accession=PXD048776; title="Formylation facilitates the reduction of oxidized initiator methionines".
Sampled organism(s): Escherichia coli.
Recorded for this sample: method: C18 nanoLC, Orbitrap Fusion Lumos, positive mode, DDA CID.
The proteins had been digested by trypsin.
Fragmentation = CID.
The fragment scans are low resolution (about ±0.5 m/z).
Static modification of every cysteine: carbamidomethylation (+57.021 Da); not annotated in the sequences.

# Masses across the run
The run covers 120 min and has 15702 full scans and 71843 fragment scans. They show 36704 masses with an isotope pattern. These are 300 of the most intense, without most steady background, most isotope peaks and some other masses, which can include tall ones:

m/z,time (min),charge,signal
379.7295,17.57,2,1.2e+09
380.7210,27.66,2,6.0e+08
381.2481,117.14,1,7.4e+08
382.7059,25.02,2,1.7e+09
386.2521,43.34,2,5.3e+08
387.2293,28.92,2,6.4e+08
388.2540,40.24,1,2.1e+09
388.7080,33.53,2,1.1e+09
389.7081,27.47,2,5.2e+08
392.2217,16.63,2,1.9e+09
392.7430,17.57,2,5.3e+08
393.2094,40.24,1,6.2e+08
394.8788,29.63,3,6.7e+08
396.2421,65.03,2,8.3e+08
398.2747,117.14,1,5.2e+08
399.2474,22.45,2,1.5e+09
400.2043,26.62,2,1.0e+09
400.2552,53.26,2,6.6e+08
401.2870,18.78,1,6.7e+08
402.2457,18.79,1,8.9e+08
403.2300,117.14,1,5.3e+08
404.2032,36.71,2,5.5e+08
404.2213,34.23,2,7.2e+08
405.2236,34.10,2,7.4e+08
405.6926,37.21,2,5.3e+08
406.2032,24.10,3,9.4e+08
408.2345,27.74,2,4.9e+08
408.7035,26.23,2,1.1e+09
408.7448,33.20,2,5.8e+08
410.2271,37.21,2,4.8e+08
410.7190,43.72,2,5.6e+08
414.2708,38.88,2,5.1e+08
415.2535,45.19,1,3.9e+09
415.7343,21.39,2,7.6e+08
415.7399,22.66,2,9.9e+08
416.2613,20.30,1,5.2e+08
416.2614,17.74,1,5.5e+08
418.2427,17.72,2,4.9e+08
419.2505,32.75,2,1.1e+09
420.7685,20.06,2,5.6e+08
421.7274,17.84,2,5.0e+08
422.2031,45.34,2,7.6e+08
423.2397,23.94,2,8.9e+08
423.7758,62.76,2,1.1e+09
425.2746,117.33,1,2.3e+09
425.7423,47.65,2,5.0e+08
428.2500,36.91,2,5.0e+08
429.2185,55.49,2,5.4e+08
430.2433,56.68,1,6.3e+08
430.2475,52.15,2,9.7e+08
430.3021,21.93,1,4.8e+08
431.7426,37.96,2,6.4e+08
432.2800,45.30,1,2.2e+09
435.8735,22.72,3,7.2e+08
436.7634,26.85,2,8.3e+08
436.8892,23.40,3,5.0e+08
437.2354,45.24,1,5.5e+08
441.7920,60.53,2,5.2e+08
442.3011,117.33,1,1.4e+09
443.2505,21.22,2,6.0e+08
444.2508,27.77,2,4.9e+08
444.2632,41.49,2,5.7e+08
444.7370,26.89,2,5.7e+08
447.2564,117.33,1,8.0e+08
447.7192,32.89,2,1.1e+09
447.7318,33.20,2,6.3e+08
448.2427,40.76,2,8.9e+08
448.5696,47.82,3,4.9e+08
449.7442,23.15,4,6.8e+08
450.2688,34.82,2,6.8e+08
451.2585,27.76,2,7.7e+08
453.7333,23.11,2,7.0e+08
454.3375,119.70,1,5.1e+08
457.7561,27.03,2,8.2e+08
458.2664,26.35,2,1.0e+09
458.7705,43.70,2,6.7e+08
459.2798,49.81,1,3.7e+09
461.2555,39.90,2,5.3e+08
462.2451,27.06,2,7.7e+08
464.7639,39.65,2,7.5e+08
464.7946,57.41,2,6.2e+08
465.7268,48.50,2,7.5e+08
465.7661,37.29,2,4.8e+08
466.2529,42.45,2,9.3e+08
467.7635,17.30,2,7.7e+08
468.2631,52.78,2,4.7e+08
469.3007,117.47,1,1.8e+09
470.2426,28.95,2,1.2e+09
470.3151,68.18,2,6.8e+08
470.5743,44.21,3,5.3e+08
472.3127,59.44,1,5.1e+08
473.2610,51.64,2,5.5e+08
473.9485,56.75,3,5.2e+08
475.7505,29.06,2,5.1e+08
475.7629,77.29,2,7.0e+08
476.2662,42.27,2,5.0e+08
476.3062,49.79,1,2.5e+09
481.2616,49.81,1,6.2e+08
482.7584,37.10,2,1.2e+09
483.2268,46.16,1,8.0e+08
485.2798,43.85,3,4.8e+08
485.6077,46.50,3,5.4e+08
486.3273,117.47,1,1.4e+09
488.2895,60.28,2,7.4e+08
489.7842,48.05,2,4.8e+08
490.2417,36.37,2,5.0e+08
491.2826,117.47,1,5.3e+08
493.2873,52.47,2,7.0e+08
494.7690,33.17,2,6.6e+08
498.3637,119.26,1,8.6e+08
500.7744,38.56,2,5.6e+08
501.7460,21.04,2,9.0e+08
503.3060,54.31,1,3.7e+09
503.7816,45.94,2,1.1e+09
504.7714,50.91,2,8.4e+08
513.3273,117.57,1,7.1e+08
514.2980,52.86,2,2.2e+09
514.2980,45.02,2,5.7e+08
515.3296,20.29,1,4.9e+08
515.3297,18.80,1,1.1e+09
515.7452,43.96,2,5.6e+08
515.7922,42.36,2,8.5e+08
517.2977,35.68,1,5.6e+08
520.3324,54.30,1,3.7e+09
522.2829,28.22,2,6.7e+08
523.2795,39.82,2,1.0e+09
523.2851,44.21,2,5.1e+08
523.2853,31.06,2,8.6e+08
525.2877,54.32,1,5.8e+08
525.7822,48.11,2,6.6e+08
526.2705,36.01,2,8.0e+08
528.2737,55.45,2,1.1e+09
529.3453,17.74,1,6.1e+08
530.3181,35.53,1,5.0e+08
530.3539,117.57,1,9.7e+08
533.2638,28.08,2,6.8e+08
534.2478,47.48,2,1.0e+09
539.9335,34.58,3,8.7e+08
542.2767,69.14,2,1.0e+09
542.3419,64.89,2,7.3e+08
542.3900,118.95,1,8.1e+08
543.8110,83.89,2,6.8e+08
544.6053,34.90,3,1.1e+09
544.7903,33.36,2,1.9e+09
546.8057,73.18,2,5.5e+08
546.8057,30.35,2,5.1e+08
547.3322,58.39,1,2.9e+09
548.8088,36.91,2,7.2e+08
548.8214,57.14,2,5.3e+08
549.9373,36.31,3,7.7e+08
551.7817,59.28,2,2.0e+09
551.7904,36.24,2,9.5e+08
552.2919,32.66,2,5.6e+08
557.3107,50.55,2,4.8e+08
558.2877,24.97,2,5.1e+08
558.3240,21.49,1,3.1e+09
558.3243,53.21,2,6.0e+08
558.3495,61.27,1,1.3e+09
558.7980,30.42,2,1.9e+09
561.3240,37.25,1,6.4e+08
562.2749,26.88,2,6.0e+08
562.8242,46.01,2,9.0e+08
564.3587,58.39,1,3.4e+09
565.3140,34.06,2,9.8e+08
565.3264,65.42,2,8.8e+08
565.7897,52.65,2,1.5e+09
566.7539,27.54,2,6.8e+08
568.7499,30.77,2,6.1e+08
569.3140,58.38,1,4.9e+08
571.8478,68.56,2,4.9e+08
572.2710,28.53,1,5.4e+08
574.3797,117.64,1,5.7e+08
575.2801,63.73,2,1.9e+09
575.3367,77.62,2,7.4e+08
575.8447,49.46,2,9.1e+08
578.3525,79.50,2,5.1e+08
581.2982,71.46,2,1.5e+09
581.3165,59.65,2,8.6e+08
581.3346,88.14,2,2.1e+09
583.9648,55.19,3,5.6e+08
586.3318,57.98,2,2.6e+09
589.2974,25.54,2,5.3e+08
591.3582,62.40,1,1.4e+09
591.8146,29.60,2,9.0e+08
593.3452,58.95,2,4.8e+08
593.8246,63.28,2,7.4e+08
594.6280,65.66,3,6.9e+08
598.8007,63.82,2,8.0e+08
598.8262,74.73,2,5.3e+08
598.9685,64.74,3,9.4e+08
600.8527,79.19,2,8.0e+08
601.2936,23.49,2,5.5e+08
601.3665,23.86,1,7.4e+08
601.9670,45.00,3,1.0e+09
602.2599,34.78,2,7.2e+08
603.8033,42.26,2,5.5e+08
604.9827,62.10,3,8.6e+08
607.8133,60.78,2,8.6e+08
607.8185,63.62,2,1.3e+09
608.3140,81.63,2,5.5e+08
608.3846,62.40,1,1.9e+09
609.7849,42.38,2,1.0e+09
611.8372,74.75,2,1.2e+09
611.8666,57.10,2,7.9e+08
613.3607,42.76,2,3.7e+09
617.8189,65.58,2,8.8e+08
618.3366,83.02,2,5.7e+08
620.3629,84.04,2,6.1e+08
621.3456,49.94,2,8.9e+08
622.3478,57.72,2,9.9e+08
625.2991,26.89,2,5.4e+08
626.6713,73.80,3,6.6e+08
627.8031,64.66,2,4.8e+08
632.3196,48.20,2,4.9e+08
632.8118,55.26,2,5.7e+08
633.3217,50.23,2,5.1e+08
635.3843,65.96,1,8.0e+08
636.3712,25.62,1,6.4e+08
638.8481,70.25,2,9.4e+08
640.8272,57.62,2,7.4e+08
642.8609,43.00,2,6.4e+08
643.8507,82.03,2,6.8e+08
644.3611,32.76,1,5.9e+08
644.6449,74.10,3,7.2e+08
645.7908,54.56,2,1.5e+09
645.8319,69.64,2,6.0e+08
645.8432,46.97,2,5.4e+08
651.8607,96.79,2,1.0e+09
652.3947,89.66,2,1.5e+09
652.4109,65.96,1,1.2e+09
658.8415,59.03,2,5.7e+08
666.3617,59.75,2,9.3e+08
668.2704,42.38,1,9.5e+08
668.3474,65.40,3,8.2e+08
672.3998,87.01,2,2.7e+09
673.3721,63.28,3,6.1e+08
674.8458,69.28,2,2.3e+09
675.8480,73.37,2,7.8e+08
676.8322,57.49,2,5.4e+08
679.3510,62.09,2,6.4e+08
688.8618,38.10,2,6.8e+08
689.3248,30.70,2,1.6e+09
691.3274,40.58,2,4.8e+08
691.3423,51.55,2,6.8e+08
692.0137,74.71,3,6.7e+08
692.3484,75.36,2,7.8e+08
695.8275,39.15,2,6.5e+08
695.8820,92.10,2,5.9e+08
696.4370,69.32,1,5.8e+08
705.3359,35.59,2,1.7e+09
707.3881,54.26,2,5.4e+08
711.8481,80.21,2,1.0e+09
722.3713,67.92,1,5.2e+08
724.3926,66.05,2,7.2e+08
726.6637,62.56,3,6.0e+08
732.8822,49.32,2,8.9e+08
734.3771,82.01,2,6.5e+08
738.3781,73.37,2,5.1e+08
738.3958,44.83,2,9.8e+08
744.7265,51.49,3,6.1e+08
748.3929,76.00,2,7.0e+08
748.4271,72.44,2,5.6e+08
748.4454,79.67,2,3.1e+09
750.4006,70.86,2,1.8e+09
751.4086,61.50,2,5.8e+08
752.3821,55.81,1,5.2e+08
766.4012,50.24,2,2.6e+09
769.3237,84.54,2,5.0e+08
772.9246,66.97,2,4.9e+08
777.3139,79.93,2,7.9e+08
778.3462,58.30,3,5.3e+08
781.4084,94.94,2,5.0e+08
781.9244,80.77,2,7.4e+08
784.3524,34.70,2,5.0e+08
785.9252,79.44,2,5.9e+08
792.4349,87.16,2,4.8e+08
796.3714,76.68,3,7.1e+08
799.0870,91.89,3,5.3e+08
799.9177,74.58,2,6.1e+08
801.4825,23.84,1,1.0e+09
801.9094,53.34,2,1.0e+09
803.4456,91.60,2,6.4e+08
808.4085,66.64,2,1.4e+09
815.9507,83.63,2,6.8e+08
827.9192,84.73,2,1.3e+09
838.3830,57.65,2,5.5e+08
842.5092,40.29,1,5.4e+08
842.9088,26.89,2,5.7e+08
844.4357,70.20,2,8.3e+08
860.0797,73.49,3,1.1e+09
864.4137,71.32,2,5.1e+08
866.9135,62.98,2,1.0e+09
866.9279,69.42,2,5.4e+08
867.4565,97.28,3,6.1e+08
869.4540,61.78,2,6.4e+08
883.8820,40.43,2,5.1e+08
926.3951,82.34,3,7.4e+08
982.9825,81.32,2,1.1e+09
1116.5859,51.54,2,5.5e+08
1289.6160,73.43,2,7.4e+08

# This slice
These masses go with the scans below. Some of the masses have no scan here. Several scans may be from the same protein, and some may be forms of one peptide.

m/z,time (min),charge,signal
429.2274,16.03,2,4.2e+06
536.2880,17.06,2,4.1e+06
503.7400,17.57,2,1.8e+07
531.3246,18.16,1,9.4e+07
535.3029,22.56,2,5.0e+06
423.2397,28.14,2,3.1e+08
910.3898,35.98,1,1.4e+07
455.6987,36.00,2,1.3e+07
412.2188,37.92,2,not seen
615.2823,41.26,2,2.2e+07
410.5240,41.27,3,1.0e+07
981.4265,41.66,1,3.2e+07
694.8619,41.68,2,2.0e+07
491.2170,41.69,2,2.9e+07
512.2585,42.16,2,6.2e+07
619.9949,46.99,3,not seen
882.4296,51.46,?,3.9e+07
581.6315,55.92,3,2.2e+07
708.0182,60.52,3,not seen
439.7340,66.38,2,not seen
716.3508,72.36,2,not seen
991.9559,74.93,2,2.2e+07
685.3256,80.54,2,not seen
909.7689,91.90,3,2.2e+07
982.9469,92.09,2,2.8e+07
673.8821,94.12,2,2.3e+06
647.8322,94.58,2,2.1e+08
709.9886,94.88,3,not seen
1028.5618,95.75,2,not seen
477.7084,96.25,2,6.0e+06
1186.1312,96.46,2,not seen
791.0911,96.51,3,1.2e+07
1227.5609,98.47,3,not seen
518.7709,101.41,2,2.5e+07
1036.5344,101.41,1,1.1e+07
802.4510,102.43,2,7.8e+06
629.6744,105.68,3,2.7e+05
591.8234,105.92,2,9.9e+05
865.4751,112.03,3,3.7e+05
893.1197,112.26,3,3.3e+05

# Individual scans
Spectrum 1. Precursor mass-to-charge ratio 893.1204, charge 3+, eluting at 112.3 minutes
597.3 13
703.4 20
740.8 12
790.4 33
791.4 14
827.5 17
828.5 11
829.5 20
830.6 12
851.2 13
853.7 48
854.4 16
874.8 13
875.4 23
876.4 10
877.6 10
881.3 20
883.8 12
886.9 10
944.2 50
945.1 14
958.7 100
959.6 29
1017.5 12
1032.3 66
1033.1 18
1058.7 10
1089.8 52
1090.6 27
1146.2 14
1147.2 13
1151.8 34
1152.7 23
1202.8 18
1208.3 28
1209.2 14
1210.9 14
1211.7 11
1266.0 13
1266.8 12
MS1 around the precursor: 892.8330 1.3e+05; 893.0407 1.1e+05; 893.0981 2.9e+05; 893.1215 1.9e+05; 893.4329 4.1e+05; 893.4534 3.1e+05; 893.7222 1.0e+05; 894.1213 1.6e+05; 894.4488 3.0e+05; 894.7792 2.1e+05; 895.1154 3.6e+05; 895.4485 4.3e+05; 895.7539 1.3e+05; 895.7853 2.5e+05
Hits:
  SVSPGM(+15.99)STDALNQEILQVSSQLLDK via the M+1 peak, probability 60%
Source protein: Miniconductance mechanosensitive channel MscM (mscM, P39285), if the peptide is right
Marked peaks: 703.4 (y6), 790.4 (y7), 791.4 (y7 13C), 886.9 (prec-H2O(3+)), 944.2 (b18(2+)), 1017.5 (y9), 1151.8 (b22(2+)), 1208.3 (b23(2+)), 1266.0 (b24(2+))

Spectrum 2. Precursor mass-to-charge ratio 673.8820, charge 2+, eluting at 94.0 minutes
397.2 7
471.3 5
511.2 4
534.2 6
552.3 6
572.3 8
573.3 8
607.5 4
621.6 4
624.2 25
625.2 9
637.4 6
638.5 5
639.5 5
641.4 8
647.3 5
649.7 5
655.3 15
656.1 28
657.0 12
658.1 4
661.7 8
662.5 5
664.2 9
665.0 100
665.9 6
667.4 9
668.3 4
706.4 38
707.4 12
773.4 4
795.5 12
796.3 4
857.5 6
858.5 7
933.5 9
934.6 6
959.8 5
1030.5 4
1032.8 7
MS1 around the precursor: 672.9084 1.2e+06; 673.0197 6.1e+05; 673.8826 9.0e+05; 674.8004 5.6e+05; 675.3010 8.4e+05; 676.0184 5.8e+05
Hits:
  QWVNLPLVLHGA, probability 70%
Source protein: D-tagatose-1,6-bisphosphate aldolase subunit GatY (gatY, Q8X4R2), if the peptide is right
Marked peaks: 511.2 (b4-NH3), 624.2 (b5-NH3), 625.2 (b5-NH3 13C), 641.4 (b5), 665.0 (prec-H2O(2+)), 706.4 (y7), 707.4 (y7 13C), 933.5 (y9), 934.6 (y9 13C), 1032.8 (y10)

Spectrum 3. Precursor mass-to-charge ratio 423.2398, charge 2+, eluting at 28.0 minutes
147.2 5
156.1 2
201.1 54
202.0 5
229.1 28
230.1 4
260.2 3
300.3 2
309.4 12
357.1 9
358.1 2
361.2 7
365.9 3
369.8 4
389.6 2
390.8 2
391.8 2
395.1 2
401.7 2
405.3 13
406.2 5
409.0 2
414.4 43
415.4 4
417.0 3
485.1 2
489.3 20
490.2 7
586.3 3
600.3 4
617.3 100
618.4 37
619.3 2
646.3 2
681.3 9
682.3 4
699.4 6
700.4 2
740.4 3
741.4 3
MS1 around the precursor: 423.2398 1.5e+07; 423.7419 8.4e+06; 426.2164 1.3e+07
Hits:
  DIQQTIK, probability 99%
Source protein: D-tagatose-1,6-bisphosphate aldolase subunit GatY (gatY, Q8X4R2)
Marked peaks: 147.2 (y1), 201.1 (a2), 229.1 (b2), 260.2 (y2), 309.4 (y5(2+)), 357.1 (b3), 358.1 (b3 13C), 361.2 (y3), 365.9 (y6(2+)), 414.4 (prec-H2O(2+)), 489.3 (y4), 490.2 (y4 13C), 586.3 (b5), 600.3 (y5-NH3), 617.3 (y5), 618.4 (y5 13C), 681.3 (b6-H2O), 699.4 (b6), 700.4 (b6 13C)

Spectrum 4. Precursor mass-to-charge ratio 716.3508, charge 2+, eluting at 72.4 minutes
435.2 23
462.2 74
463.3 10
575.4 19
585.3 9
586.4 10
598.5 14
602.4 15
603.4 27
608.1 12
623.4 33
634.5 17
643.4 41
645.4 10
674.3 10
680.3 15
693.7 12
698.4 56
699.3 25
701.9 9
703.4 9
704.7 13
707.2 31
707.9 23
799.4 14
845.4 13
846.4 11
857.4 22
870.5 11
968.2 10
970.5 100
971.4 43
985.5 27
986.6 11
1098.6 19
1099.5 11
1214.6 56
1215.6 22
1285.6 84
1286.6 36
Hits:
  SVM(+15.99)IDASHLPFAQ, probability 99%
Source protein: D-tagatose-1,6-bisphosphate aldolase subunit GatY (gatY, Q8X4R2)
Marked peaks: 462.2 (y4), 463.3 (y4 13C), 575.4 (y5), 608.1 (b11(2+)), 623.4 (y11(2+)), 643.4 (b12(2+)), 707.2 (prec-H2O(2+)), 799.4 (y7), 857.4 (b8), 870.5 (y8), 970.5 (b9), 971.4 (b9 13C), 985.5 (y9), 986.6 (y9 13C), 1098.6 (y10), 1099.5 (y10 13C), 1214.6 (b11), 1215.6 (b11 13C), 1285.6 (b12), 1286.6 (b12 13C)

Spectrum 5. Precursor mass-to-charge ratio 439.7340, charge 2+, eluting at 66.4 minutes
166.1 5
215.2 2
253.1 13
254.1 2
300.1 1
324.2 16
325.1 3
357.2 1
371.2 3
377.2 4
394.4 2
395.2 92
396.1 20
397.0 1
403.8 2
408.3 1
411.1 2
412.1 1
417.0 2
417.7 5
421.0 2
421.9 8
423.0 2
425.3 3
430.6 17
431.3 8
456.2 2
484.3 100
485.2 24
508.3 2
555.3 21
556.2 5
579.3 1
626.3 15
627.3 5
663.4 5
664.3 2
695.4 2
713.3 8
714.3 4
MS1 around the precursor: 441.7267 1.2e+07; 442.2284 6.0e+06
Hits:
  VAEAIAASF, probability 99%
Source protein: Superoxide dismutase [Fe] (sodB, P0AGD5)
Marked peaks: 166.1 (y1), 253.1 (y2), 324.2 (y3), 371.2 (b4), 377.2 (y4-H2O), 395.2 (y4), 396.1 (y4 13C), 430.6 (prec-H2O(2+)), 484.3 (b5), 485.2 (b5 13C), 508.3 (y5), 555.3 (b6), 556.2 (b6 13C), 626.3 (b7), 627.3 (b7 13C), 695.4 (b8-H2O), 713.3 (b8), 714.3 (b8 13C)

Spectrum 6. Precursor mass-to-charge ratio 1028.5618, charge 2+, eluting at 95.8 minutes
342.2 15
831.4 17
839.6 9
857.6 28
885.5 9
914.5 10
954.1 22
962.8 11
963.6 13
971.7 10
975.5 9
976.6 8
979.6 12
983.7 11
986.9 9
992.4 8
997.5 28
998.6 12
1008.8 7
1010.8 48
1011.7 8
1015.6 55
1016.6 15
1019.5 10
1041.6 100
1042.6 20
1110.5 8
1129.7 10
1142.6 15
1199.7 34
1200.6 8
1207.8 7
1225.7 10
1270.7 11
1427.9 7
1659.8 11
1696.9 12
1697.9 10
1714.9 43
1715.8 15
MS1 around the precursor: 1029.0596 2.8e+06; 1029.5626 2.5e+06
Hits:
  LAIVSTSNAGTPLTTDATPLL, probability 90%
Source protein: Superoxide dismutase [Fe] (sodB, P0AGD5)
Marked peaks: 342.2 (y3), 831.4 (y8), 839.6 (b9-H2O), 857.6 (b9), 914.5 (b10), 997.5 (b11-H2O), 1015.6 (b11), 1016.6 (b11 13C), 1019.5 (prec-H2O(2+)), 1041.6 (y10), 1042.6 (y10 13C), 1142.6 (y11), 1199.7 (y12), 1200.6 (y12 13C), 1207.8 (b13-H2O), 1225.7 (b13), 1270.7 (y13), 1427.9 (b15), 1659.8 (y17), 1696.9 (b18-H2O), 1714.9 (b18), 1715.8 (b18 13C)

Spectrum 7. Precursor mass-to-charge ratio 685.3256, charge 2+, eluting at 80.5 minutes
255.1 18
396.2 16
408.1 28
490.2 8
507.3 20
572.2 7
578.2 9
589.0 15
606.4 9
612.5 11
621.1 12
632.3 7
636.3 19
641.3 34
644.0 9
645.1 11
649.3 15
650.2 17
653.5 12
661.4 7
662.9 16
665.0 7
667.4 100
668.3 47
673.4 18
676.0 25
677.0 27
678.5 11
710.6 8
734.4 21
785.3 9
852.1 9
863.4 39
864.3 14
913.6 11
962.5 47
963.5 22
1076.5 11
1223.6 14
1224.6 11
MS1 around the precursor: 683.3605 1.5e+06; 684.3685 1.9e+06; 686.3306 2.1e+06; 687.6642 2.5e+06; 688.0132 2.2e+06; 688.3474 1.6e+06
Hits:
  VPYNFLEVNM(+15.99)Q, probability 99%
Source protein: Outer membrane protein Slp (slp, P37194)
Marked peaks: 408.1 (y3), 490.2 (y4-NH3), 507.3 (y4), 636.3 (y5), 734.4 (b6), 863.4 (b7), 864.3 (b7 13C), 962.5 (b8), 963.5 (b8 13C), 1076.5 (b9), 1223.6 (b10), 1224.6 (b10 13C)

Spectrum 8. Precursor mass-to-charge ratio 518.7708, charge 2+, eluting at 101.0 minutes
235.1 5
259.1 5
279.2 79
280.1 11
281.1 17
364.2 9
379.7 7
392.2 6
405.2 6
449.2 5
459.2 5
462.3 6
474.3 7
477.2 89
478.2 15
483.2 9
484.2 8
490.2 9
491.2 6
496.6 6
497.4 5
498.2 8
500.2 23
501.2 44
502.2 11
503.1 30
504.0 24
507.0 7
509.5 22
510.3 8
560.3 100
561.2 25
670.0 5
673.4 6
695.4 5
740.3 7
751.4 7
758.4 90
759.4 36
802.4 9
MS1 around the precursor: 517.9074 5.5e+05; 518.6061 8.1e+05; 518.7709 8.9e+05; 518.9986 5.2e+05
Hits:
  SFELPALPY, probability 99%
Source protein: Superoxide dismutase [Fe] (sodB, P0AGD5)
Marked peaks: 235.1 (b2), 279.2 (y2), 364.2 (b3), 392.2 (y3), 449.2 (a4), 459.2 (b4-H2O), 477.2 (b4), 478.2 (b4 13C), 560.3 (y5), 561.2 (y5 13C), 673.4 (y6), 740.3 (b7-H2O), 758.4 (b7), 759.4 (b7 13C), 802.4 (y7)

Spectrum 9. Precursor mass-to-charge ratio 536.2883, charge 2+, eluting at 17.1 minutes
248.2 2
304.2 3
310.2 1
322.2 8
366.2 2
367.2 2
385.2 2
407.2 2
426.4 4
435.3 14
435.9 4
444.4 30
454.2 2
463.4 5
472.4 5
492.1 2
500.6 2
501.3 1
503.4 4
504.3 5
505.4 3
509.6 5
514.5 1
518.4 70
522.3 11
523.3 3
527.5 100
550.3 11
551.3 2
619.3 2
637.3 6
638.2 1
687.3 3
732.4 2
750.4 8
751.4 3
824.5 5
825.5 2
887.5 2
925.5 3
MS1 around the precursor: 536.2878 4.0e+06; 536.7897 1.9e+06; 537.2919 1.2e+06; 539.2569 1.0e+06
Hits:
  AIHLDHHTK, probability 99%
Source protein: D-tagatose-1,6-bisphosphate aldolase subunit GatY (gatY, Q8X4R2)
Marked peaks: 248.2 (y2), 304.2 (b3-H2O), 322.2 (b3), 385.2 (y3), 407.2 (a4), 435.3 (b4), 444.4 (y7(2+)), 504.3 (y4-H2O), 522.3 (y4), 523.3 (y4 13C), 527.5 (prec-H2O(2+)), 550.3 (b5), 551.3 (b5 13C), 619.3 (y5-H2O), 637.3 (y5), 638.2 (y5 13C), 687.3 (b6), 732.4 (y6-H2O), 750.4 (y6), 751.4 (y6 13C), 824.5 (b7), 825.5 (b7 13C), 887.5 (y7), 925.5 (b8)

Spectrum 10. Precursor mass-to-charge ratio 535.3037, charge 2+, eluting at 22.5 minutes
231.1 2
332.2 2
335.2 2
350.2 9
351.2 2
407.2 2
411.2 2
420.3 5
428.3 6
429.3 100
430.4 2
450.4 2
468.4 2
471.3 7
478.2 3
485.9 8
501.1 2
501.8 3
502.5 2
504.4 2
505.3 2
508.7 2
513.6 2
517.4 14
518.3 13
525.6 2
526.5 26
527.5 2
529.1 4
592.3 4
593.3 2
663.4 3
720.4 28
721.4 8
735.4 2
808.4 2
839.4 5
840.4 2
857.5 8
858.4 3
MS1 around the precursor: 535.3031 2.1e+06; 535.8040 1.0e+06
Hits:
  VLHGASGLSTK, probability 99%
Source protein: D-tagatose-1,6-bisphosphate aldolase subunit GatY (gatY, Q8X4R2)
Marked peaks: 335.2 (y3), 350.2 (b3), 351.2 (b3 13C), 407.2 (b4), 429.3 (y9(2+)), 478.2 (b5), 485.9 (y10(2+)), 526.5 (prec-H2O(2+)), 592.3 (y6), 663.4 (y7), 720.4 (y8), 721.4 (y8 13C), 735.4 (b8), 839.4 (y9-H2O), 857.5 (y9), 858.4 (y9 13C)

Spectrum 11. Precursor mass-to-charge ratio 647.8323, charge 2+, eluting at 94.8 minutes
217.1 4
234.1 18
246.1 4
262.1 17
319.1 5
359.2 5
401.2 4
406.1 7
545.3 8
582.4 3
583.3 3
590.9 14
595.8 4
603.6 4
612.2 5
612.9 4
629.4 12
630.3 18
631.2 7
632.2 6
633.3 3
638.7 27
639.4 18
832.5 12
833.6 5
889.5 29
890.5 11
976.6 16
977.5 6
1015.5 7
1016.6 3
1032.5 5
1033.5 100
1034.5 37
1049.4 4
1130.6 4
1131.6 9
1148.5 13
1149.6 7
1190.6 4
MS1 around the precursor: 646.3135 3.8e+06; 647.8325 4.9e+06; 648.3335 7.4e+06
Hits:
  NFGSGWTWLVK, probability 99%
Source protein: Superoxide dismutase [Fe] (sodB, P0AGD5)
Marked peaks: 234.1 (a2), 246.1 (y2), 262.1 (b2), 319.1 (b3), 359.2 (y3), 406.1 (b4), 545.3 (y4), 590.9 (y10(2+)), 629.4 (y5-NH3), 638.7 (prec-H2O(2+)), 832.5 (y6), 833.6 (y6 13C), 889.5 (y7), 890.5 (y7 13C), 976.6 (y8), 977.5 (y8 13C), 1015.5 (y9-H2O), 1032.5 (b9-NH3), 1033.5 (y9), 1034.5 (y9 13C), 1049.4 (b9), 1130.6 (b10-H2O), 1131.6 (b10-NH3), 1148.5 (b10), 1149.6 (b10 13C)

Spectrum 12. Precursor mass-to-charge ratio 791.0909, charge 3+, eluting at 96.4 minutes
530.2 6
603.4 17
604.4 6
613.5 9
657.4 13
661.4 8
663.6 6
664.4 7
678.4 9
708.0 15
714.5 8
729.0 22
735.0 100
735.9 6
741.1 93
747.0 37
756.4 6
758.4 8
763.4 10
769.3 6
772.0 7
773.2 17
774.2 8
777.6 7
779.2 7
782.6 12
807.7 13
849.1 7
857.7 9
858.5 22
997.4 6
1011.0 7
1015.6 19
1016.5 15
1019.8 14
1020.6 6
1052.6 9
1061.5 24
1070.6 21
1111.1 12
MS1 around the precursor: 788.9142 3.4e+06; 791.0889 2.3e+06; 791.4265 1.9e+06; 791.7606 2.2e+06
Relative to scan 6, the neutral mass is about 315.14 Da heavier. Shared peaks include that scan's b9 and b11. Moved by the same mass: that scan's y3 to 657.4 (y6 here).
Hits:
  LAIVSTSNAGTPLTTDATPLLTVD, probability 60%
Source protein: Superoxide dismutase [Fe] (sodB, P0AGD5), if the peptide is right
Marked peaks: 613.5 (b13(2+)), 657.4 (y6), 714.5 (b15(2+)), 772.0 (b16(2+)), 807.7 (b17(2+)), 849.1 (b18-H2O(2+)), 857.7 (b9), 1015.6 (b11), 1016.5 (b11 13C), 1019.8 (b21(2+))

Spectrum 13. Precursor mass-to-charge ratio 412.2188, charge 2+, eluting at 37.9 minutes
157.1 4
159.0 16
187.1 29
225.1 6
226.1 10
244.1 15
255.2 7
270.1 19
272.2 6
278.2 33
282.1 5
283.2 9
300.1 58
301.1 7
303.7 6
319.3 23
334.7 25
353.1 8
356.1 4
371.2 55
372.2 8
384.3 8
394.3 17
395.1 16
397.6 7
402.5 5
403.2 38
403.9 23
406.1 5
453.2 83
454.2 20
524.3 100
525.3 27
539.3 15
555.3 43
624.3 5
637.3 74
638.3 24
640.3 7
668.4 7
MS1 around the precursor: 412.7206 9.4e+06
Hits:
  DALAPHIS, probability 98%
Source protein: Superoxide dismutase [Fe] (sodB, P0AGD5)
Marked peaks: 159.0 (a2), 187.1 (b2), 272.2 (a3), 282.1 (b3-H2O), 300.1 (b3), 319.3 (y6(2+)), 353.1 (b4-H2O), 356.1 (y3), 371.2 (b4), 372.2 (b4 13C), 403.2 (prec-H2O(2+)), 453.2 (y4), 454.2 (y4 13C), 524.3 (y5), 525.3 (y5 13C), 637.3 (y6), 638.3 (y6 13C)

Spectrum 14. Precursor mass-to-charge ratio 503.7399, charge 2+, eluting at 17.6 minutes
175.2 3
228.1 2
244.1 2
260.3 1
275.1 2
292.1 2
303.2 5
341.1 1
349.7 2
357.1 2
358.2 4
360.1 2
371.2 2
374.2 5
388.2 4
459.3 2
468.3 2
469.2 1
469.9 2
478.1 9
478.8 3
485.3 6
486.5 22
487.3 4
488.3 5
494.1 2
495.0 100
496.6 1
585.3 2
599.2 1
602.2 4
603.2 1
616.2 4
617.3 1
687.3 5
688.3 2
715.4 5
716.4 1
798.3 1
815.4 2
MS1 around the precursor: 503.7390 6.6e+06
Hits:
  QM(+31.99)LNNAQR, probability 90%
Source protein: D-tagatose-1,6-bisphosphate aldolase subunit GatY (gatY, Q8X4R2)
Marked peaks: 175.2 (y1), 275.1 (b2-NH3), 303.2 (y2), 358.2 (y6(2+)), 374.2 (y3), 388.2 (b3-NH3), 488.3 (y4), 495.0 (prec-H2O(2+)), 585.3 (y5-NH3), 602.2 (y5), 603.2 (y5 13C), 616.2 (b5-NH3), 617.3 (b5-NH3 13C), 687.3 (b6-NH3), 688.3 (b6-NH3 13C), 715.4 (y6), 716.4 (y6 13C)

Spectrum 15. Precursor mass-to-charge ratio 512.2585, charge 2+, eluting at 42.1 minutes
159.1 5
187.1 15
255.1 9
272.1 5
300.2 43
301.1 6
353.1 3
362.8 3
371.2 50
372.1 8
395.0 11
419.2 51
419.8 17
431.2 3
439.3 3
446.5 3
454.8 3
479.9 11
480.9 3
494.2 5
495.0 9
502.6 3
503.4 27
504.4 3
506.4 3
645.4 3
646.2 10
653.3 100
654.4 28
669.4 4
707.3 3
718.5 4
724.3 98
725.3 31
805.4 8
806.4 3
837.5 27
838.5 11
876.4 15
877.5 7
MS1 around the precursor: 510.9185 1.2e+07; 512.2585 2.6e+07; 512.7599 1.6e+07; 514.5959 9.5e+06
Against scan 13, this peptide measures about 200.08 Da heavier. Recurring here: scan 13's b2, b3 and b4. Shifted by that mass: that scan's y4 to 653.3 (y6 here), y5 to 724.3 (y7 here), y6 to 837.5 (y8 here).
Hits:
  DALAPHISAE, probability 99%
Source protein: Superoxide dismutase [Fe] (sodB, P0AGD5)
Marked peaks: 159.1 (a2), 187.1 (b2), 272.1 (a3), 300.2 (b3), 353.1 (b4-H2O), 362.8 (y7(2+)), 371.2 (b4), 372.1 (b4 13C), 419.2 (y4), 454.8 (y9(2+)), 503.4 (prec-H2O(2+)), 653.3 (y6), 654.4 (y6 13C), 718.5 (b7), 724.3 (y7), 725.3 (y7 13C), 805.4 (b8), 806.4 (b8 13C), 837.5 (y8), 838.5 (y8 13C), 876.4 (b9), 877.5 (b9 13C)

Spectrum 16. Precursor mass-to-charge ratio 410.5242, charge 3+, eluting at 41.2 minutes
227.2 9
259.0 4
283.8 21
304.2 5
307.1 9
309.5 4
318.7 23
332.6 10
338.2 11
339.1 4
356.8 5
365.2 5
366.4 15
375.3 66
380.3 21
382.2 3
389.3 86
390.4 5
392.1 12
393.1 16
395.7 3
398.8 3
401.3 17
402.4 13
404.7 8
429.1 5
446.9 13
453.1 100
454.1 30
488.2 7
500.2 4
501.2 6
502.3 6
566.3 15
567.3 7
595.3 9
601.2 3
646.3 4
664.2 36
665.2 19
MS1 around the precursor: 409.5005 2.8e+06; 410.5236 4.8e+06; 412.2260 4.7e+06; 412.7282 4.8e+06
Hits:
  EHAYYIDYR, probability 98%
Source protein: Superoxide dismutase [Fe] (sodB, P0AGD5)
Marked peaks: 227.2 (y3(2+)), 283.8 (y4(2+)), 332.6 (b5(2+)), 338.2 (y2 or b3), 365.2 (y5(2+)), 380.3 (b6-H2O(2+)), 389.3 (b6(2+)), 404.7 (prec-H2O(3+)), 446.9 (y6(2+) or b7(2+)), 453.1 (y3), 454.1 (y3 13C), 501.2 (b4), 566.3 (y4), 567.3 (y4 13C), 646.3 (b5-H2O), 664.2 (b5), 665.2 (b5 13C)

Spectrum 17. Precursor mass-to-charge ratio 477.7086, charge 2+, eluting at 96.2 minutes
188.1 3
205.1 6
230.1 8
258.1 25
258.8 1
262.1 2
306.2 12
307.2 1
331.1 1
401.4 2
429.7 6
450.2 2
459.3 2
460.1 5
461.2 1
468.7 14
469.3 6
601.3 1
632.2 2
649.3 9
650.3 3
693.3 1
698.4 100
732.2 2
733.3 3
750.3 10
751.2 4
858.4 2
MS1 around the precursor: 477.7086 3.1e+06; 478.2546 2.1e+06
Hits:
  NFGSGWTW, probability 70%
Source protein: Superoxide dismutase [Fe] (sodB, P0AGD5), if the peptide is right
Marked peaks: 188.1 (y1-NH3), 205.1 (y1), 262.1 (b2), 306.2 (y2), 468.7 (prec-H2O(2+)), 632.2 (b6-NH3), 649.3 (b6), 650.3 (b6 13C), 733.3 (b7-NH3), 750.3 (b7), 751.2 (b7 13C)

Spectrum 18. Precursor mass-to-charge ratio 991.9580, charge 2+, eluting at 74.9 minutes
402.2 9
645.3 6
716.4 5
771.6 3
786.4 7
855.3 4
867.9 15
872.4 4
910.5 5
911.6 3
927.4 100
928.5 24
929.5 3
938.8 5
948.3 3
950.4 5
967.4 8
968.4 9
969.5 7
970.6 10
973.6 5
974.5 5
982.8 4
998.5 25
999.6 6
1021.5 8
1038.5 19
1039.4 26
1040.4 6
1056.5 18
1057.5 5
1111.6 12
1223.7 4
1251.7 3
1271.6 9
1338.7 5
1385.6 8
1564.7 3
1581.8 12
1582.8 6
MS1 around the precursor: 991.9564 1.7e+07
Hits:
  TFYWNCLAPNAGGEPTGK, probability 99%
Source protein: Superoxide dismutase [Fe] (sodB, P0AGD5)
Marked peaks: 402.2 (y4), 645.3 (y7), 716.4 (y8), 786.4 (y15(2+)), 855.3 (b6-NH3), 867.9 (y16(2+)), 872.4 (b6), 910.5 (y10-NH3), 911.6 (y10-NH3 13C), 927.4 (y10), 928.5 (y10 13C), 967.4 (b7-H2O), 968.4 (b7-NH3), 998.5 (y11), 999.6 (y11 13C), 1038.5 (b8-H2O), 1039.4 (b8-NH3), 1040.4 (b8-NH3 13C), 1056.5 (b8), 1057.5 (b8 13C), 1111.6 (y12), 1271.6 (y13), 1338.7 (b11), 1385.6 (y14), 1564.7 (b14-NH3), 1581.8 (b14), 1582.8 (b14 13C)

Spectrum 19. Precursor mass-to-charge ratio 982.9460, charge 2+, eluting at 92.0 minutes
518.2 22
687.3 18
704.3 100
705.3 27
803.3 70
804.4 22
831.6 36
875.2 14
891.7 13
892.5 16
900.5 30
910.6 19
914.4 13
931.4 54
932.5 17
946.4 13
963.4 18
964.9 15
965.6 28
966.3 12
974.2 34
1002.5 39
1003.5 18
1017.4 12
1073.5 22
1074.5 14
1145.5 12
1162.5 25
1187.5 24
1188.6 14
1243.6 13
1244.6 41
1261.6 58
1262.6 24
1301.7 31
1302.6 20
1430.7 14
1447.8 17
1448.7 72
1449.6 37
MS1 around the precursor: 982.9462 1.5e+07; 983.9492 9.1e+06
Hits:
  SSEGGVFNNAAQVWNHTF, probability 99%
Source protein: Superoxide dismutase [Fe] (sodB, P0AGD5)
Marked peaks: 518.2 (y4), 687.3 (y5-NH3), 704.3 (y5), 705.3 (y5 13C), 803.3 (y6), 804.4 (y6 13C), 831.6 (y15(2+)), 892.5 (b9), 900.5 (b17(2+)), 914.4 (y7-NH3), 931.4 (y7), 932.5 (y7 13C), 946.4 (b10-NH3), 963.4 (b10), 974.2 (prec-H2O(2+)), 1002.5 (y8), 1003.5 (y8 13C), 1017.4 (b11-NH3), 1073.5 (y9), 1074.5 (y9 13C), 1145.5 (b12-NH3), 1162.5 (b12), 1187.5 (y10), 1188.6 (y10 13C), 1243.6 (b13-H2O), 1244.6 (b13-NH3), 1261.6 (b13), 1262.6 (b13 13C), 1301.7 (y11), 1302.6 (y11 13C), 1430.7 (b14-NH3 or y12-H2O), 1447.8 (b14), 1448.7 (y12), 1449.6 (y12 13C)

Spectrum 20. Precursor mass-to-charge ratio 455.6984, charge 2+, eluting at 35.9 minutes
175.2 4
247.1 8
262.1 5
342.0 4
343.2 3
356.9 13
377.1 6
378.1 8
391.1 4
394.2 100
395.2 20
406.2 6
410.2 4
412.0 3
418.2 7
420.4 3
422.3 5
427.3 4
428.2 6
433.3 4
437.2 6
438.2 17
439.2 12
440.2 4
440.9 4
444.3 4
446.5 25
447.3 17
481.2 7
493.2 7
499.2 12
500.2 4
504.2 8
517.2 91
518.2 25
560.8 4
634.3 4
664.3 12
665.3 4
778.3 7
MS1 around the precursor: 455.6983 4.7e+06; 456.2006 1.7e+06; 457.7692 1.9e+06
Hits:
  SSEGGVFNN, probability 99%
Source protein: Superoxide dismutase [Fe] (sodB, P0AGD5)
Marked peaks: 175.2 (b2), 247.1 (y2), 377.1 (y3-NH3), 394.2 (y3), 395.2 (y3 13C), 418.2 (b5), 446.5 (prec-H2O(2+)), 493.2 (y4), 499.2 (b6-H2O), 500.2 (b6-H2O 13C), 517.2 (b6), 518.2 (b6 13C), 664.3 (b7), 665.3 (b7 13C), 778.3 (b8)

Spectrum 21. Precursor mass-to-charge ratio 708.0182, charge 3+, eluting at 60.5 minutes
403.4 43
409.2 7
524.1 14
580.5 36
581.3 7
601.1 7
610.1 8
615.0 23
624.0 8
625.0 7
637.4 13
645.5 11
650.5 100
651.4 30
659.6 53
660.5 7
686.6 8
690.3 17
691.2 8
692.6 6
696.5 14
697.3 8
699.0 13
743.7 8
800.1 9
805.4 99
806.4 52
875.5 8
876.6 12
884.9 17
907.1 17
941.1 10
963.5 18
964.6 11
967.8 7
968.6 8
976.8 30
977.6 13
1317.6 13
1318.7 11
Hits:
  AVAIGTAHGM(+15.99)YASAPALDFSR, probability 90%
Source protein: D-tagatose-1,6-bisphosphate aldolase subunit GatY (gatY, Q8X4R2)
Marked peaks: 403.4 (y7(2+)), 409.2 (y3), 580.5 (b12(2+)), 615.0 (b13-H2O(2+)), 624.0 (b13(2+)), 637.4 (y5), 650.5 (b14-H2O(2+)), 659.6 (b14(2+)), 690.3 (y6-H2O), 691.2 (y6-H2O 13C), 699.0 (b15-H2O(2+)), 743.7 (b16(2+)), 800.1 (b17(2+)), 805.4 (y7), 806.4 (y7 13C), 875.5 (y17-H2O(2+)), 876.6 (y8), 941.1 (y18(2+)), 963.5 (y9), 964.6 (y9 13C), 976.8 (y19(2+)), 1317.6 (b14), 1318.7 (b14 13C)

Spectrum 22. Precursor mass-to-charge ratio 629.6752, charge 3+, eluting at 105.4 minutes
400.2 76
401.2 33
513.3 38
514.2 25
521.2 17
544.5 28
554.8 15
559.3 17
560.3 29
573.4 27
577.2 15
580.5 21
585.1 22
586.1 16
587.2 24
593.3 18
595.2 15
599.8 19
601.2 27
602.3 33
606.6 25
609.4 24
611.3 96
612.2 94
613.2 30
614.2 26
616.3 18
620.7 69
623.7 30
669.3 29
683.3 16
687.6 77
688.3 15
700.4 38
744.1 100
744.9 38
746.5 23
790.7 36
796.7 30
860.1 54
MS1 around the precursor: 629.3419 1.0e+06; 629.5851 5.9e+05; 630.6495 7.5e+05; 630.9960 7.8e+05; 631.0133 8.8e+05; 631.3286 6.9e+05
Hits:
  LFLM(+15.99)PLEEVEGVLPGAR via the M+1 peak, probability 90%
Source protein: Flagellum-specific ATP synthase (fliI, P52612)
Marked peaks: 400.2 (y4), 513.3 (y5), 521.2 (b4), 609.4 (b10(2+)), 623.7 (prec-H2O(3+)), 669.3 (y7), 683.3 (y13(2+)), 687.6 (b12(2+)), 744.1 (b13(2+))

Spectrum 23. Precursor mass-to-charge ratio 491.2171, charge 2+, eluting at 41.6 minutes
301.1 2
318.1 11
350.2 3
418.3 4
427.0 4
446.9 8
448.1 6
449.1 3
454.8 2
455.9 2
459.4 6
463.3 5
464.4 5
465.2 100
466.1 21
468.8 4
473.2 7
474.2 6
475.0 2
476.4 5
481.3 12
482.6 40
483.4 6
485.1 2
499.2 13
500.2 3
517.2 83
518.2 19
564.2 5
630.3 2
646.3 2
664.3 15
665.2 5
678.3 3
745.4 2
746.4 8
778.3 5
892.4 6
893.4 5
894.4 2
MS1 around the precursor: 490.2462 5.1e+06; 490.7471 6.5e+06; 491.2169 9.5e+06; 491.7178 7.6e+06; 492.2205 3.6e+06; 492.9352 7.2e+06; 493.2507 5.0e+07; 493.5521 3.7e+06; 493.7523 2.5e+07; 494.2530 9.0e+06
Compared with scan 20, the neutral mass is about 71.04 Da heavier. Recurring here: that scan's b5, b6, b7 and b8. Moved by the same mass: that scan's y2 to 318.1 (y3 here), y3 to 465.2 (y4 here), y4 to 564.2 (y5 here).
Hits:
  SSEGGVFNNA, probability 99%
Source protein: Superoxide dismutase [Fe] (sodB, P0AGD5)
Marked peaks: 301.1 (y3-NH3), 318.1 (y3), 418.3 (b5), 465.2 (y4), 466.1 (y4 13C), 482.6 (prec-H2O(2+)), 499.2 (b6-H2O), 500.2 (b6-H2O 13C), 517.2 (b6), 518.2 (b6 13C), 564.2 (y5), 646.3 (b7-H2O), 664.3 (b7), 665.2 (b7 13C), 678.3 (y7), 778.3 (b8), 892.4 (b9)

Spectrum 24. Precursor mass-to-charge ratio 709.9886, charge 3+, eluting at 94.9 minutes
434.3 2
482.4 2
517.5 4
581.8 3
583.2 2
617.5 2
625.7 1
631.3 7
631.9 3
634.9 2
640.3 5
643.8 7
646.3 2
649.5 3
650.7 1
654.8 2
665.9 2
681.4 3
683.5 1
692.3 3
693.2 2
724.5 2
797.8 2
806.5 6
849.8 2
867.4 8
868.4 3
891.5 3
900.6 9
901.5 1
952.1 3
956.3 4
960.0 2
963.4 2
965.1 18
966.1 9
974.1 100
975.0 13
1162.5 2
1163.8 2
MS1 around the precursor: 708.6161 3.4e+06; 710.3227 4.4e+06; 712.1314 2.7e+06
Relative to scan 19, the neutral mass is about 163.07 Da heavier. The peaks in common include scan 19's b10, b12 and b17(2+). Shifted by that mass: that scan's y4 to 681.4 (y5 here), y5 to 867.4 (y6 here).
Hits:
  SSEGGVFNNAAQVWNHTFY, probability 90%
Source protein: Superoxide dismutase [Fe] (sodB, P0AGD5)
Marked peaks: 434.3 (y6(2+)), 482.4 (b10(2+)), 581.8 (b12(2+)), 631.3 (b13(2+)), 681.4 (y5), 806.5 (y13(2+)), 849.8 (b16(2+)), 867.4 (y6), 868.4 (y6 13C), 891.5 (b17-H2O(2+)), 900.6 (b17(2+)), 963.4 (b10), 965.1 (b18-H2O(2+)), 974.1 (b18(2+)), 1162.5 (b12)

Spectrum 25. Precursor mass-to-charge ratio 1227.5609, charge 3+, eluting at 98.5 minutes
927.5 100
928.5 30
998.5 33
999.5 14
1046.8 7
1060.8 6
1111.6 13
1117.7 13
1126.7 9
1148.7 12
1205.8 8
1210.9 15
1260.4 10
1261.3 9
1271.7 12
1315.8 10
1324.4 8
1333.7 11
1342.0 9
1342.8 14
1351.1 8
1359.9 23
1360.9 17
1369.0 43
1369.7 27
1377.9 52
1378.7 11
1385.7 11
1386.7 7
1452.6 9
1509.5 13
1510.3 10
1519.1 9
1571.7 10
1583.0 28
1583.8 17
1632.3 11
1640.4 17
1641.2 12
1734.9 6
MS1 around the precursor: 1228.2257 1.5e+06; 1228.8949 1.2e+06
Against scan 18, this peptide measures about 1697.76 Da heavier. The peaks in common include that scan's y10, y11, y12, y13 and y14.
Hits:
  SSEGGVFNNAAQVWNHTFYWNCLAPNAGGEPTGK, probability 99%
Source protein: Superoxide dismutase [Fe] (sodB, P0AGD5)
Marked peaks: 927.5 (y10), 928.5 (y10 13C), 998.5 (y11), 999.5 (y11 13C), 1046.8 (b19-H2O(2+)), 1060.8 (y19(2+)), 1111.6 (y12), 1117.7 (y20(2+)), 1126.7 (y31(3+)), 1148.7 (b20(2+)), 1205.8 (b21(2+)), 1210.9 (y21(2+)), 1260.4 (y22(2+)), 1271.7 (y13), 1324.4 (y23(2+)), 1342.0 (b23(2+)), 1359.9 (y24(2+)), 1369.0 (b24-H2O(2+) or b24-NH3(2+)), 1377.9 (b24(2+)), 1385.7 (y14), 1386.7 (y14 13C), 1452.6 (y26(2+)), 1509.5 (y27(2+)), 1519.1 (b27(2+)), 1571.7 (y15), 1583.0 (y28(2+)), 1632.3 (y29(2+)), 1640.4 (b30(2+)), 1734.9 (y16)

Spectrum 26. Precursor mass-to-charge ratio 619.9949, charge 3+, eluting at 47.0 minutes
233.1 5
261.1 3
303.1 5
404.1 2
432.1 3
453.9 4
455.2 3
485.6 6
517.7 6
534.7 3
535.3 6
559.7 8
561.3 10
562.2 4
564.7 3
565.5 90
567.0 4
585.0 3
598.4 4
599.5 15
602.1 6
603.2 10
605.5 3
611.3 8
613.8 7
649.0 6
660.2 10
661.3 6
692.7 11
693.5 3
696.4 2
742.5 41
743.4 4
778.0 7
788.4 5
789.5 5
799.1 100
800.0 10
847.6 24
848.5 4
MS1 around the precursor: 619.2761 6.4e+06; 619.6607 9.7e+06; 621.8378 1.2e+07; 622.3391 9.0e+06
Hits: no confident match

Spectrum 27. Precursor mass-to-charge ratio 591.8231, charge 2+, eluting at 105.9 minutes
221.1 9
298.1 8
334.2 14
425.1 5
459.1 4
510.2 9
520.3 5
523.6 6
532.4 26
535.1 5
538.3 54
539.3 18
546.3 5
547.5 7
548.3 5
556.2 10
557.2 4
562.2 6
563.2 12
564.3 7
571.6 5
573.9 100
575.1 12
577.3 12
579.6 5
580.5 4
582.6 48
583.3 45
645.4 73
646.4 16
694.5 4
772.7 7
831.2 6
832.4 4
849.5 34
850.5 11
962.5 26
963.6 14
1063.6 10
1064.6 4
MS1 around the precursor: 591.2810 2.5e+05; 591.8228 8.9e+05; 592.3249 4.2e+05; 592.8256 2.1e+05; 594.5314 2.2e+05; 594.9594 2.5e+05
Hits:
  YFNLPTILTT, probability 99%
Source protein: Probable hydrolase YcaC (ycaC, P21367)
Marked peaks: 221.1 (y2), 334.2 (y3), 425.1 (b3), 510.2 (a4), 520.3 (b4-H2O), 538.3 (b4), 539.3 (b4 13C), 582.6 (prec-H2O(2+)), 645.4 (y6), 646.4 (y6 13C), 849.5 (b7), 850.5 (b7 13C), 962.5 (b8), 963.6 (b8 13C), 1063.6 (b9), 1064.6 (b9 13C)

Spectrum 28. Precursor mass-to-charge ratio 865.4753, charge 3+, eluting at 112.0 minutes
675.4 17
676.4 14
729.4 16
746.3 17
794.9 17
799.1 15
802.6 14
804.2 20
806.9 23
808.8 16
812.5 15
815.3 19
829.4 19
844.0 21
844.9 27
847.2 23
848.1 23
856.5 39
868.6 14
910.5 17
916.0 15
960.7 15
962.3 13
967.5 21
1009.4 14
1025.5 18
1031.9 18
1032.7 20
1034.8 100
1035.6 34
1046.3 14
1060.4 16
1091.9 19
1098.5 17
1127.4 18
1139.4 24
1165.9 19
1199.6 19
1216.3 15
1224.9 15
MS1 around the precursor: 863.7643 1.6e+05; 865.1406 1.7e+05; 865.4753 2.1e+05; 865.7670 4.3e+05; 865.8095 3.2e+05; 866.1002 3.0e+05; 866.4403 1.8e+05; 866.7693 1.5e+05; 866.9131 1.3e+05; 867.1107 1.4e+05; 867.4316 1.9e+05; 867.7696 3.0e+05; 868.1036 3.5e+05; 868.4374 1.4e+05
Hits:
  VVLTIPAPADANSEEVTEILLTAAR via the M+1 peak, probability 45%
Source protein: Miniconductance mechanosensitive channel MscM (mscM, P39285), if the peptide is right
Marked peaks: 804.2 (b16(2+)), 1034.8 (y20(2+)), 1139.4 (b22(2+))

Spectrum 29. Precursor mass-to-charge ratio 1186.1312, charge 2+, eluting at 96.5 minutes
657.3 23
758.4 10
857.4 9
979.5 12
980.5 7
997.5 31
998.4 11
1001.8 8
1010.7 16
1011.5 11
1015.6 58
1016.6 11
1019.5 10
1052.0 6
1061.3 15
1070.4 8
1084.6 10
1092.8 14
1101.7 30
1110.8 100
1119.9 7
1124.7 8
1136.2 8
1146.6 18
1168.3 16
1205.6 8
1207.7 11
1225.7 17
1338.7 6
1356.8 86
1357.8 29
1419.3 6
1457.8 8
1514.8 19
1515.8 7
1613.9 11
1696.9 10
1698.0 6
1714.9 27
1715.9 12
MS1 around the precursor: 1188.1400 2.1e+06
Against scan 6, the neutral mass is about 315.14 Da heavier. Recurring here: scan 6's b9, b11, b13 and b18. Shifted by that mass: that scan's y3 to 657.3 (y6 here), y8 to 1146.6 (y11 here), y10 to 1356.8 (y13 here), y11 to 1457.8 (y14 here), y12 to 1514.8 (y15 here).
Hits:
  LAIVSTSNAGTPLTTDATPLLTVD, probability 90%
Source protein: Superoxide dismutase [Fe] (sodB, P0AGD5)
Marked peaks: 657.3 (y6), 758.4 (y7), 857.4 (b9), 997.5 (b11-H2O), 1015.6 (b11), 1016.6 (b11 13C), 1084.6 (a12), 1146.6 (y11), 1207.7 (b13-H2O), 1225.7 (b13), 1338.7 (y13-H2O), 1356.8 (y13), 1357.8 (y13 13C), 1457.8 (y14), 1514.8 (y15), 1515.8 (y15 13C), 1613.9 (b17), 1696.9 (b18-H2O), 1714.9 (b18), 1715.9 (b18 13C)

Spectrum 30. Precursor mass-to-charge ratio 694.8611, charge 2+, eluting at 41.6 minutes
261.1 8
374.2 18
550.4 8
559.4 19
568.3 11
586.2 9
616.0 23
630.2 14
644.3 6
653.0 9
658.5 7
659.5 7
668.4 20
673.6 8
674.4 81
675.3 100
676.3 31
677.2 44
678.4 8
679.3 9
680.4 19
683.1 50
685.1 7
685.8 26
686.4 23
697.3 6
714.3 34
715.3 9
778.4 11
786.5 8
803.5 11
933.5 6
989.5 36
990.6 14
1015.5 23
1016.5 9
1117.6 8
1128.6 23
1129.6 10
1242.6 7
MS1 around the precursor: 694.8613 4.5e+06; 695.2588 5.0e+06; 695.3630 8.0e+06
Hits:
  GTIQGEQPGFINK, probability 99%
Source protein: Outer membrane protein Slp (slp, P37194)
Marked peaks: 261.1 (y2), 374.2 (y3), 550.4 (y10-H2O(2+)), 559.4 (y10(2+)), 568.3 (b6-H2O), 586.2 (b6), 616.0 (y11(2+)), 658.5 (y6-NH3), 675.3 (y6), 676.3 (y6 13C), 685.8 (prec-H2O(2+)), 697.3 (b7-NH3), 714.3 (b7), 715.3 (b7 13C), 786.5 (y7-NH3), 803.5 (y7), 989.5 (y9), 990.6 (y9 13C), 1015.5 (b10), 1016.5 (b10 13C), 1117.6 (y10), 1128.6 (b11), 1129.6 (b11 13C), 1242.6 (b12)

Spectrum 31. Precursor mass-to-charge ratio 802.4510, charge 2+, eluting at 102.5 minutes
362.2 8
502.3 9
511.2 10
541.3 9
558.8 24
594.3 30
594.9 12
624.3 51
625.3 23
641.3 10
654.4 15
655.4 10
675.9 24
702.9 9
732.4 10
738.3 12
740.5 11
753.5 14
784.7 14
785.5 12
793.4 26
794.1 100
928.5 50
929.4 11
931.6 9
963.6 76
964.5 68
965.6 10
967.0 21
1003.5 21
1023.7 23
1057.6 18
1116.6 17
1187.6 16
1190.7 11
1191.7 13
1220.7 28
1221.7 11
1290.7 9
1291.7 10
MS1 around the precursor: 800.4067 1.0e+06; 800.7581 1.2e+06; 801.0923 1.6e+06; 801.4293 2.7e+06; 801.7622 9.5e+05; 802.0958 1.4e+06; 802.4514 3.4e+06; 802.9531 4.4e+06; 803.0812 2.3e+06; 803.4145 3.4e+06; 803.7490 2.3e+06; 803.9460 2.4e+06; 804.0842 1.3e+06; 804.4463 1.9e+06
Hits:
  QWVNLPLVLHGASGL, probability 90%
Source protein: D-tagatose-1,6-bisphosphate aldolase subunit GatY (gatY, Q8X4R2)
Marked peaks: 511.2 (b4-NH3), 541.3 (y6), 624.3 (b5-NH3), 625.3 (b5-NH3 13C), 641.3 (b5), 654.4 (y7), 738.3 (b6), 753.5 (y8), 793.4 (prec-H2O(2+)), 963.6 (y10), 1190.7 (y12)

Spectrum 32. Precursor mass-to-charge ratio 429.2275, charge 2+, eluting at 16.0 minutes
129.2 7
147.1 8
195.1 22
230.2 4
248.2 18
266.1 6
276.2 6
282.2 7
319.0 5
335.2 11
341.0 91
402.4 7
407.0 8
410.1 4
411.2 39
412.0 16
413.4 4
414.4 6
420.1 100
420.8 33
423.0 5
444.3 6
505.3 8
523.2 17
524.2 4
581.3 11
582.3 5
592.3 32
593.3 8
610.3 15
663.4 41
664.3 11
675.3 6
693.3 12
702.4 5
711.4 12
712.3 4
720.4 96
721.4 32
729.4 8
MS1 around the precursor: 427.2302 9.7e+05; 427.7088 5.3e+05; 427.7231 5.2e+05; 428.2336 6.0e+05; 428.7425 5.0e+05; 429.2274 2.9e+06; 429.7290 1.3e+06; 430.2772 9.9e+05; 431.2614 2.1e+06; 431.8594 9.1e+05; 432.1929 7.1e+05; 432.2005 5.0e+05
Relative to scan 10, the neutral mass is about 212.15 Da lighter. Recurring here: scan 10's y3, y6, y7 and y8. Shifted by that mass: that scan's b4 to 195.1 (b2 here), b5 to 266.1 (b3 here), b8 to 523.2 (b6 here).
Hits:
  HGASGLSTK, probability 99%
Source protein: D-tagatose-1,6-bisphosphate aldolase subunit GatY (gatY, Q8X4R2)
Marked peaks: 129.2 (y1-H2O), 147.1 (y1), 195.1 (b2), 230.2 (y2-H2O), 248.2 (y2), 266.1 (b3), 335.2 (y3), 410.1 (b5), 420.1 (prec-H2O(2+)), 505.3 (y5), 523.2 (b6), 524.2 (b6 13C), 592.3 (y6), 593.3 (y6 13C), 610.3 (b7), 663.4 (y7), 664.3 (y7 13C), 693.3 (b8-H2O), 702.4 (y8-H2O), 711.4 (b8), 712.3 (b8 13C), 720.4 (y8), 721.4 (y8 13C)

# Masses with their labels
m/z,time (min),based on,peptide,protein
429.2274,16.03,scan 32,HGASGLSTK,gatY
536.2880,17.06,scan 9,AIHLDHHTK,gatY
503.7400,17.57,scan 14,QM(+31.99)LNNAQR,gatY
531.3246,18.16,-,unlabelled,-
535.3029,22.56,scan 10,VLHGASGLSTK,gatY
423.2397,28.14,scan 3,DIQQTIK,gatY
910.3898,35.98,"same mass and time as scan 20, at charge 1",SSEGGVFNN,sodB
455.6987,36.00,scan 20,SSEGGVFNN,sodB
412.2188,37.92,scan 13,DALAPHIS,sodB
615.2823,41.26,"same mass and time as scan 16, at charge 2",EHAYYIDYR,sodB
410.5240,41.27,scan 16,EHAYYIDYR,sodB
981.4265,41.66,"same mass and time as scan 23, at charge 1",SSEGGVFNNA,sodB
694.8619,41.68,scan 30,GTIQGEQPGFINK,slp
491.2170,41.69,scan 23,SSEGGVFNNA,sodB
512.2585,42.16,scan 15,DALAPHISAE,sodB
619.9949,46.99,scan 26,unlabelled,-
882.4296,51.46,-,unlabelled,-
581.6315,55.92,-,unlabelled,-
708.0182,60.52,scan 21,AVAIGTAHGM(+15.99)YASAPALDFSR,gatY
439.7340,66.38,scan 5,VAEAIAASF,sodB
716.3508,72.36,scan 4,SVM(+15.99)IDASHLPFAQ,gatY
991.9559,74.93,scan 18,TFYWNCLAPNAGGEPTGK,sodB
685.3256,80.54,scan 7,VPYNFLEVNM(+15.99)Q,slp
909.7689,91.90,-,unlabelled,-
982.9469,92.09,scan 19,SSEGGVFNNAAQVWNHTF,sodB
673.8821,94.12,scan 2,QWVNLPLVLHGA (uncertain),"gatY, if the peptide is right"
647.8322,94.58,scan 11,NFGSGWTWLVK,sodB
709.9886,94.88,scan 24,SSEGGVFNNAAQVWNHTFY,sodB
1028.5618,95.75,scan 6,LAIVSTSNAGTPLTTDATPLL,sodB
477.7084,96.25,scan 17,NFGSGWTW (uncertain),"sodB, if the peptide is right"
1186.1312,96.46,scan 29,LAIVSTSNAGTPLTTDATPLLTVD,sodB
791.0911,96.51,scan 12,LAIVSTSNAGTPLTTDATPLLTVD (uncertain),"sodB, if the peptide is right"
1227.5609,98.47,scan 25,SSEGGVFNNAAQVWNHTFYWNCLAPNAGGEPTGK,sodB
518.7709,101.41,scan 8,SFELPALPY,sodB
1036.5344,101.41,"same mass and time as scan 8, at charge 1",SFELPALPY,sodB
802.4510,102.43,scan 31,QWVNLPLVLHGASGL,gatY
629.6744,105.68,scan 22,LFLM(+15.99)PLEEVEGVLPGAR via the M+1 peak,fliI
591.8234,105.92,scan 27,YFNLPTILTT,ycaC
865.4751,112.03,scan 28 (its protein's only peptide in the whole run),VVLTIPAPADANSEEVTEILLTAAR via the M+1 peak (only a guess),"mscM, if the peptide is right (rests on one peptide)"
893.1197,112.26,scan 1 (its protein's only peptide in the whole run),SVSPGM(+15.99)STDALNQEILQVSSQLLDK via the M+1 peak (uncertain),"mscM, if the peptide is right (rests on one peptide)"

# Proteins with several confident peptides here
- Scans 3, 4, 9, 10, 14, 21, 31 and 32: 8 peptides of D-tagatose-1,6-bisphosphate aldolase subunit GatY (gatY, Q8X4R2). These scans cover residues 8-15, 78-86, 100-112, 173-193 and 199-223 of its 284 residues. Scan 2 may belong here too.
- Scans 5, 6, 8, 11, 13, 15, 16, 18, 19, 20, 23, 24, 25 and 29: 14 peptides of Superoxide dismutase [Fe] (sodB, P0AGD5). These scans cover residues 2-10, 13-22, 59-101, 118-128, 134-157 and 160-168 of its 193 residues. Scans 12 and 17 may belong here too.
- Scans 7 and 30: 2 peptides of Outer membrane protein Slp (slp, P37194). These scans cover residues 116-139 of its 188 residues.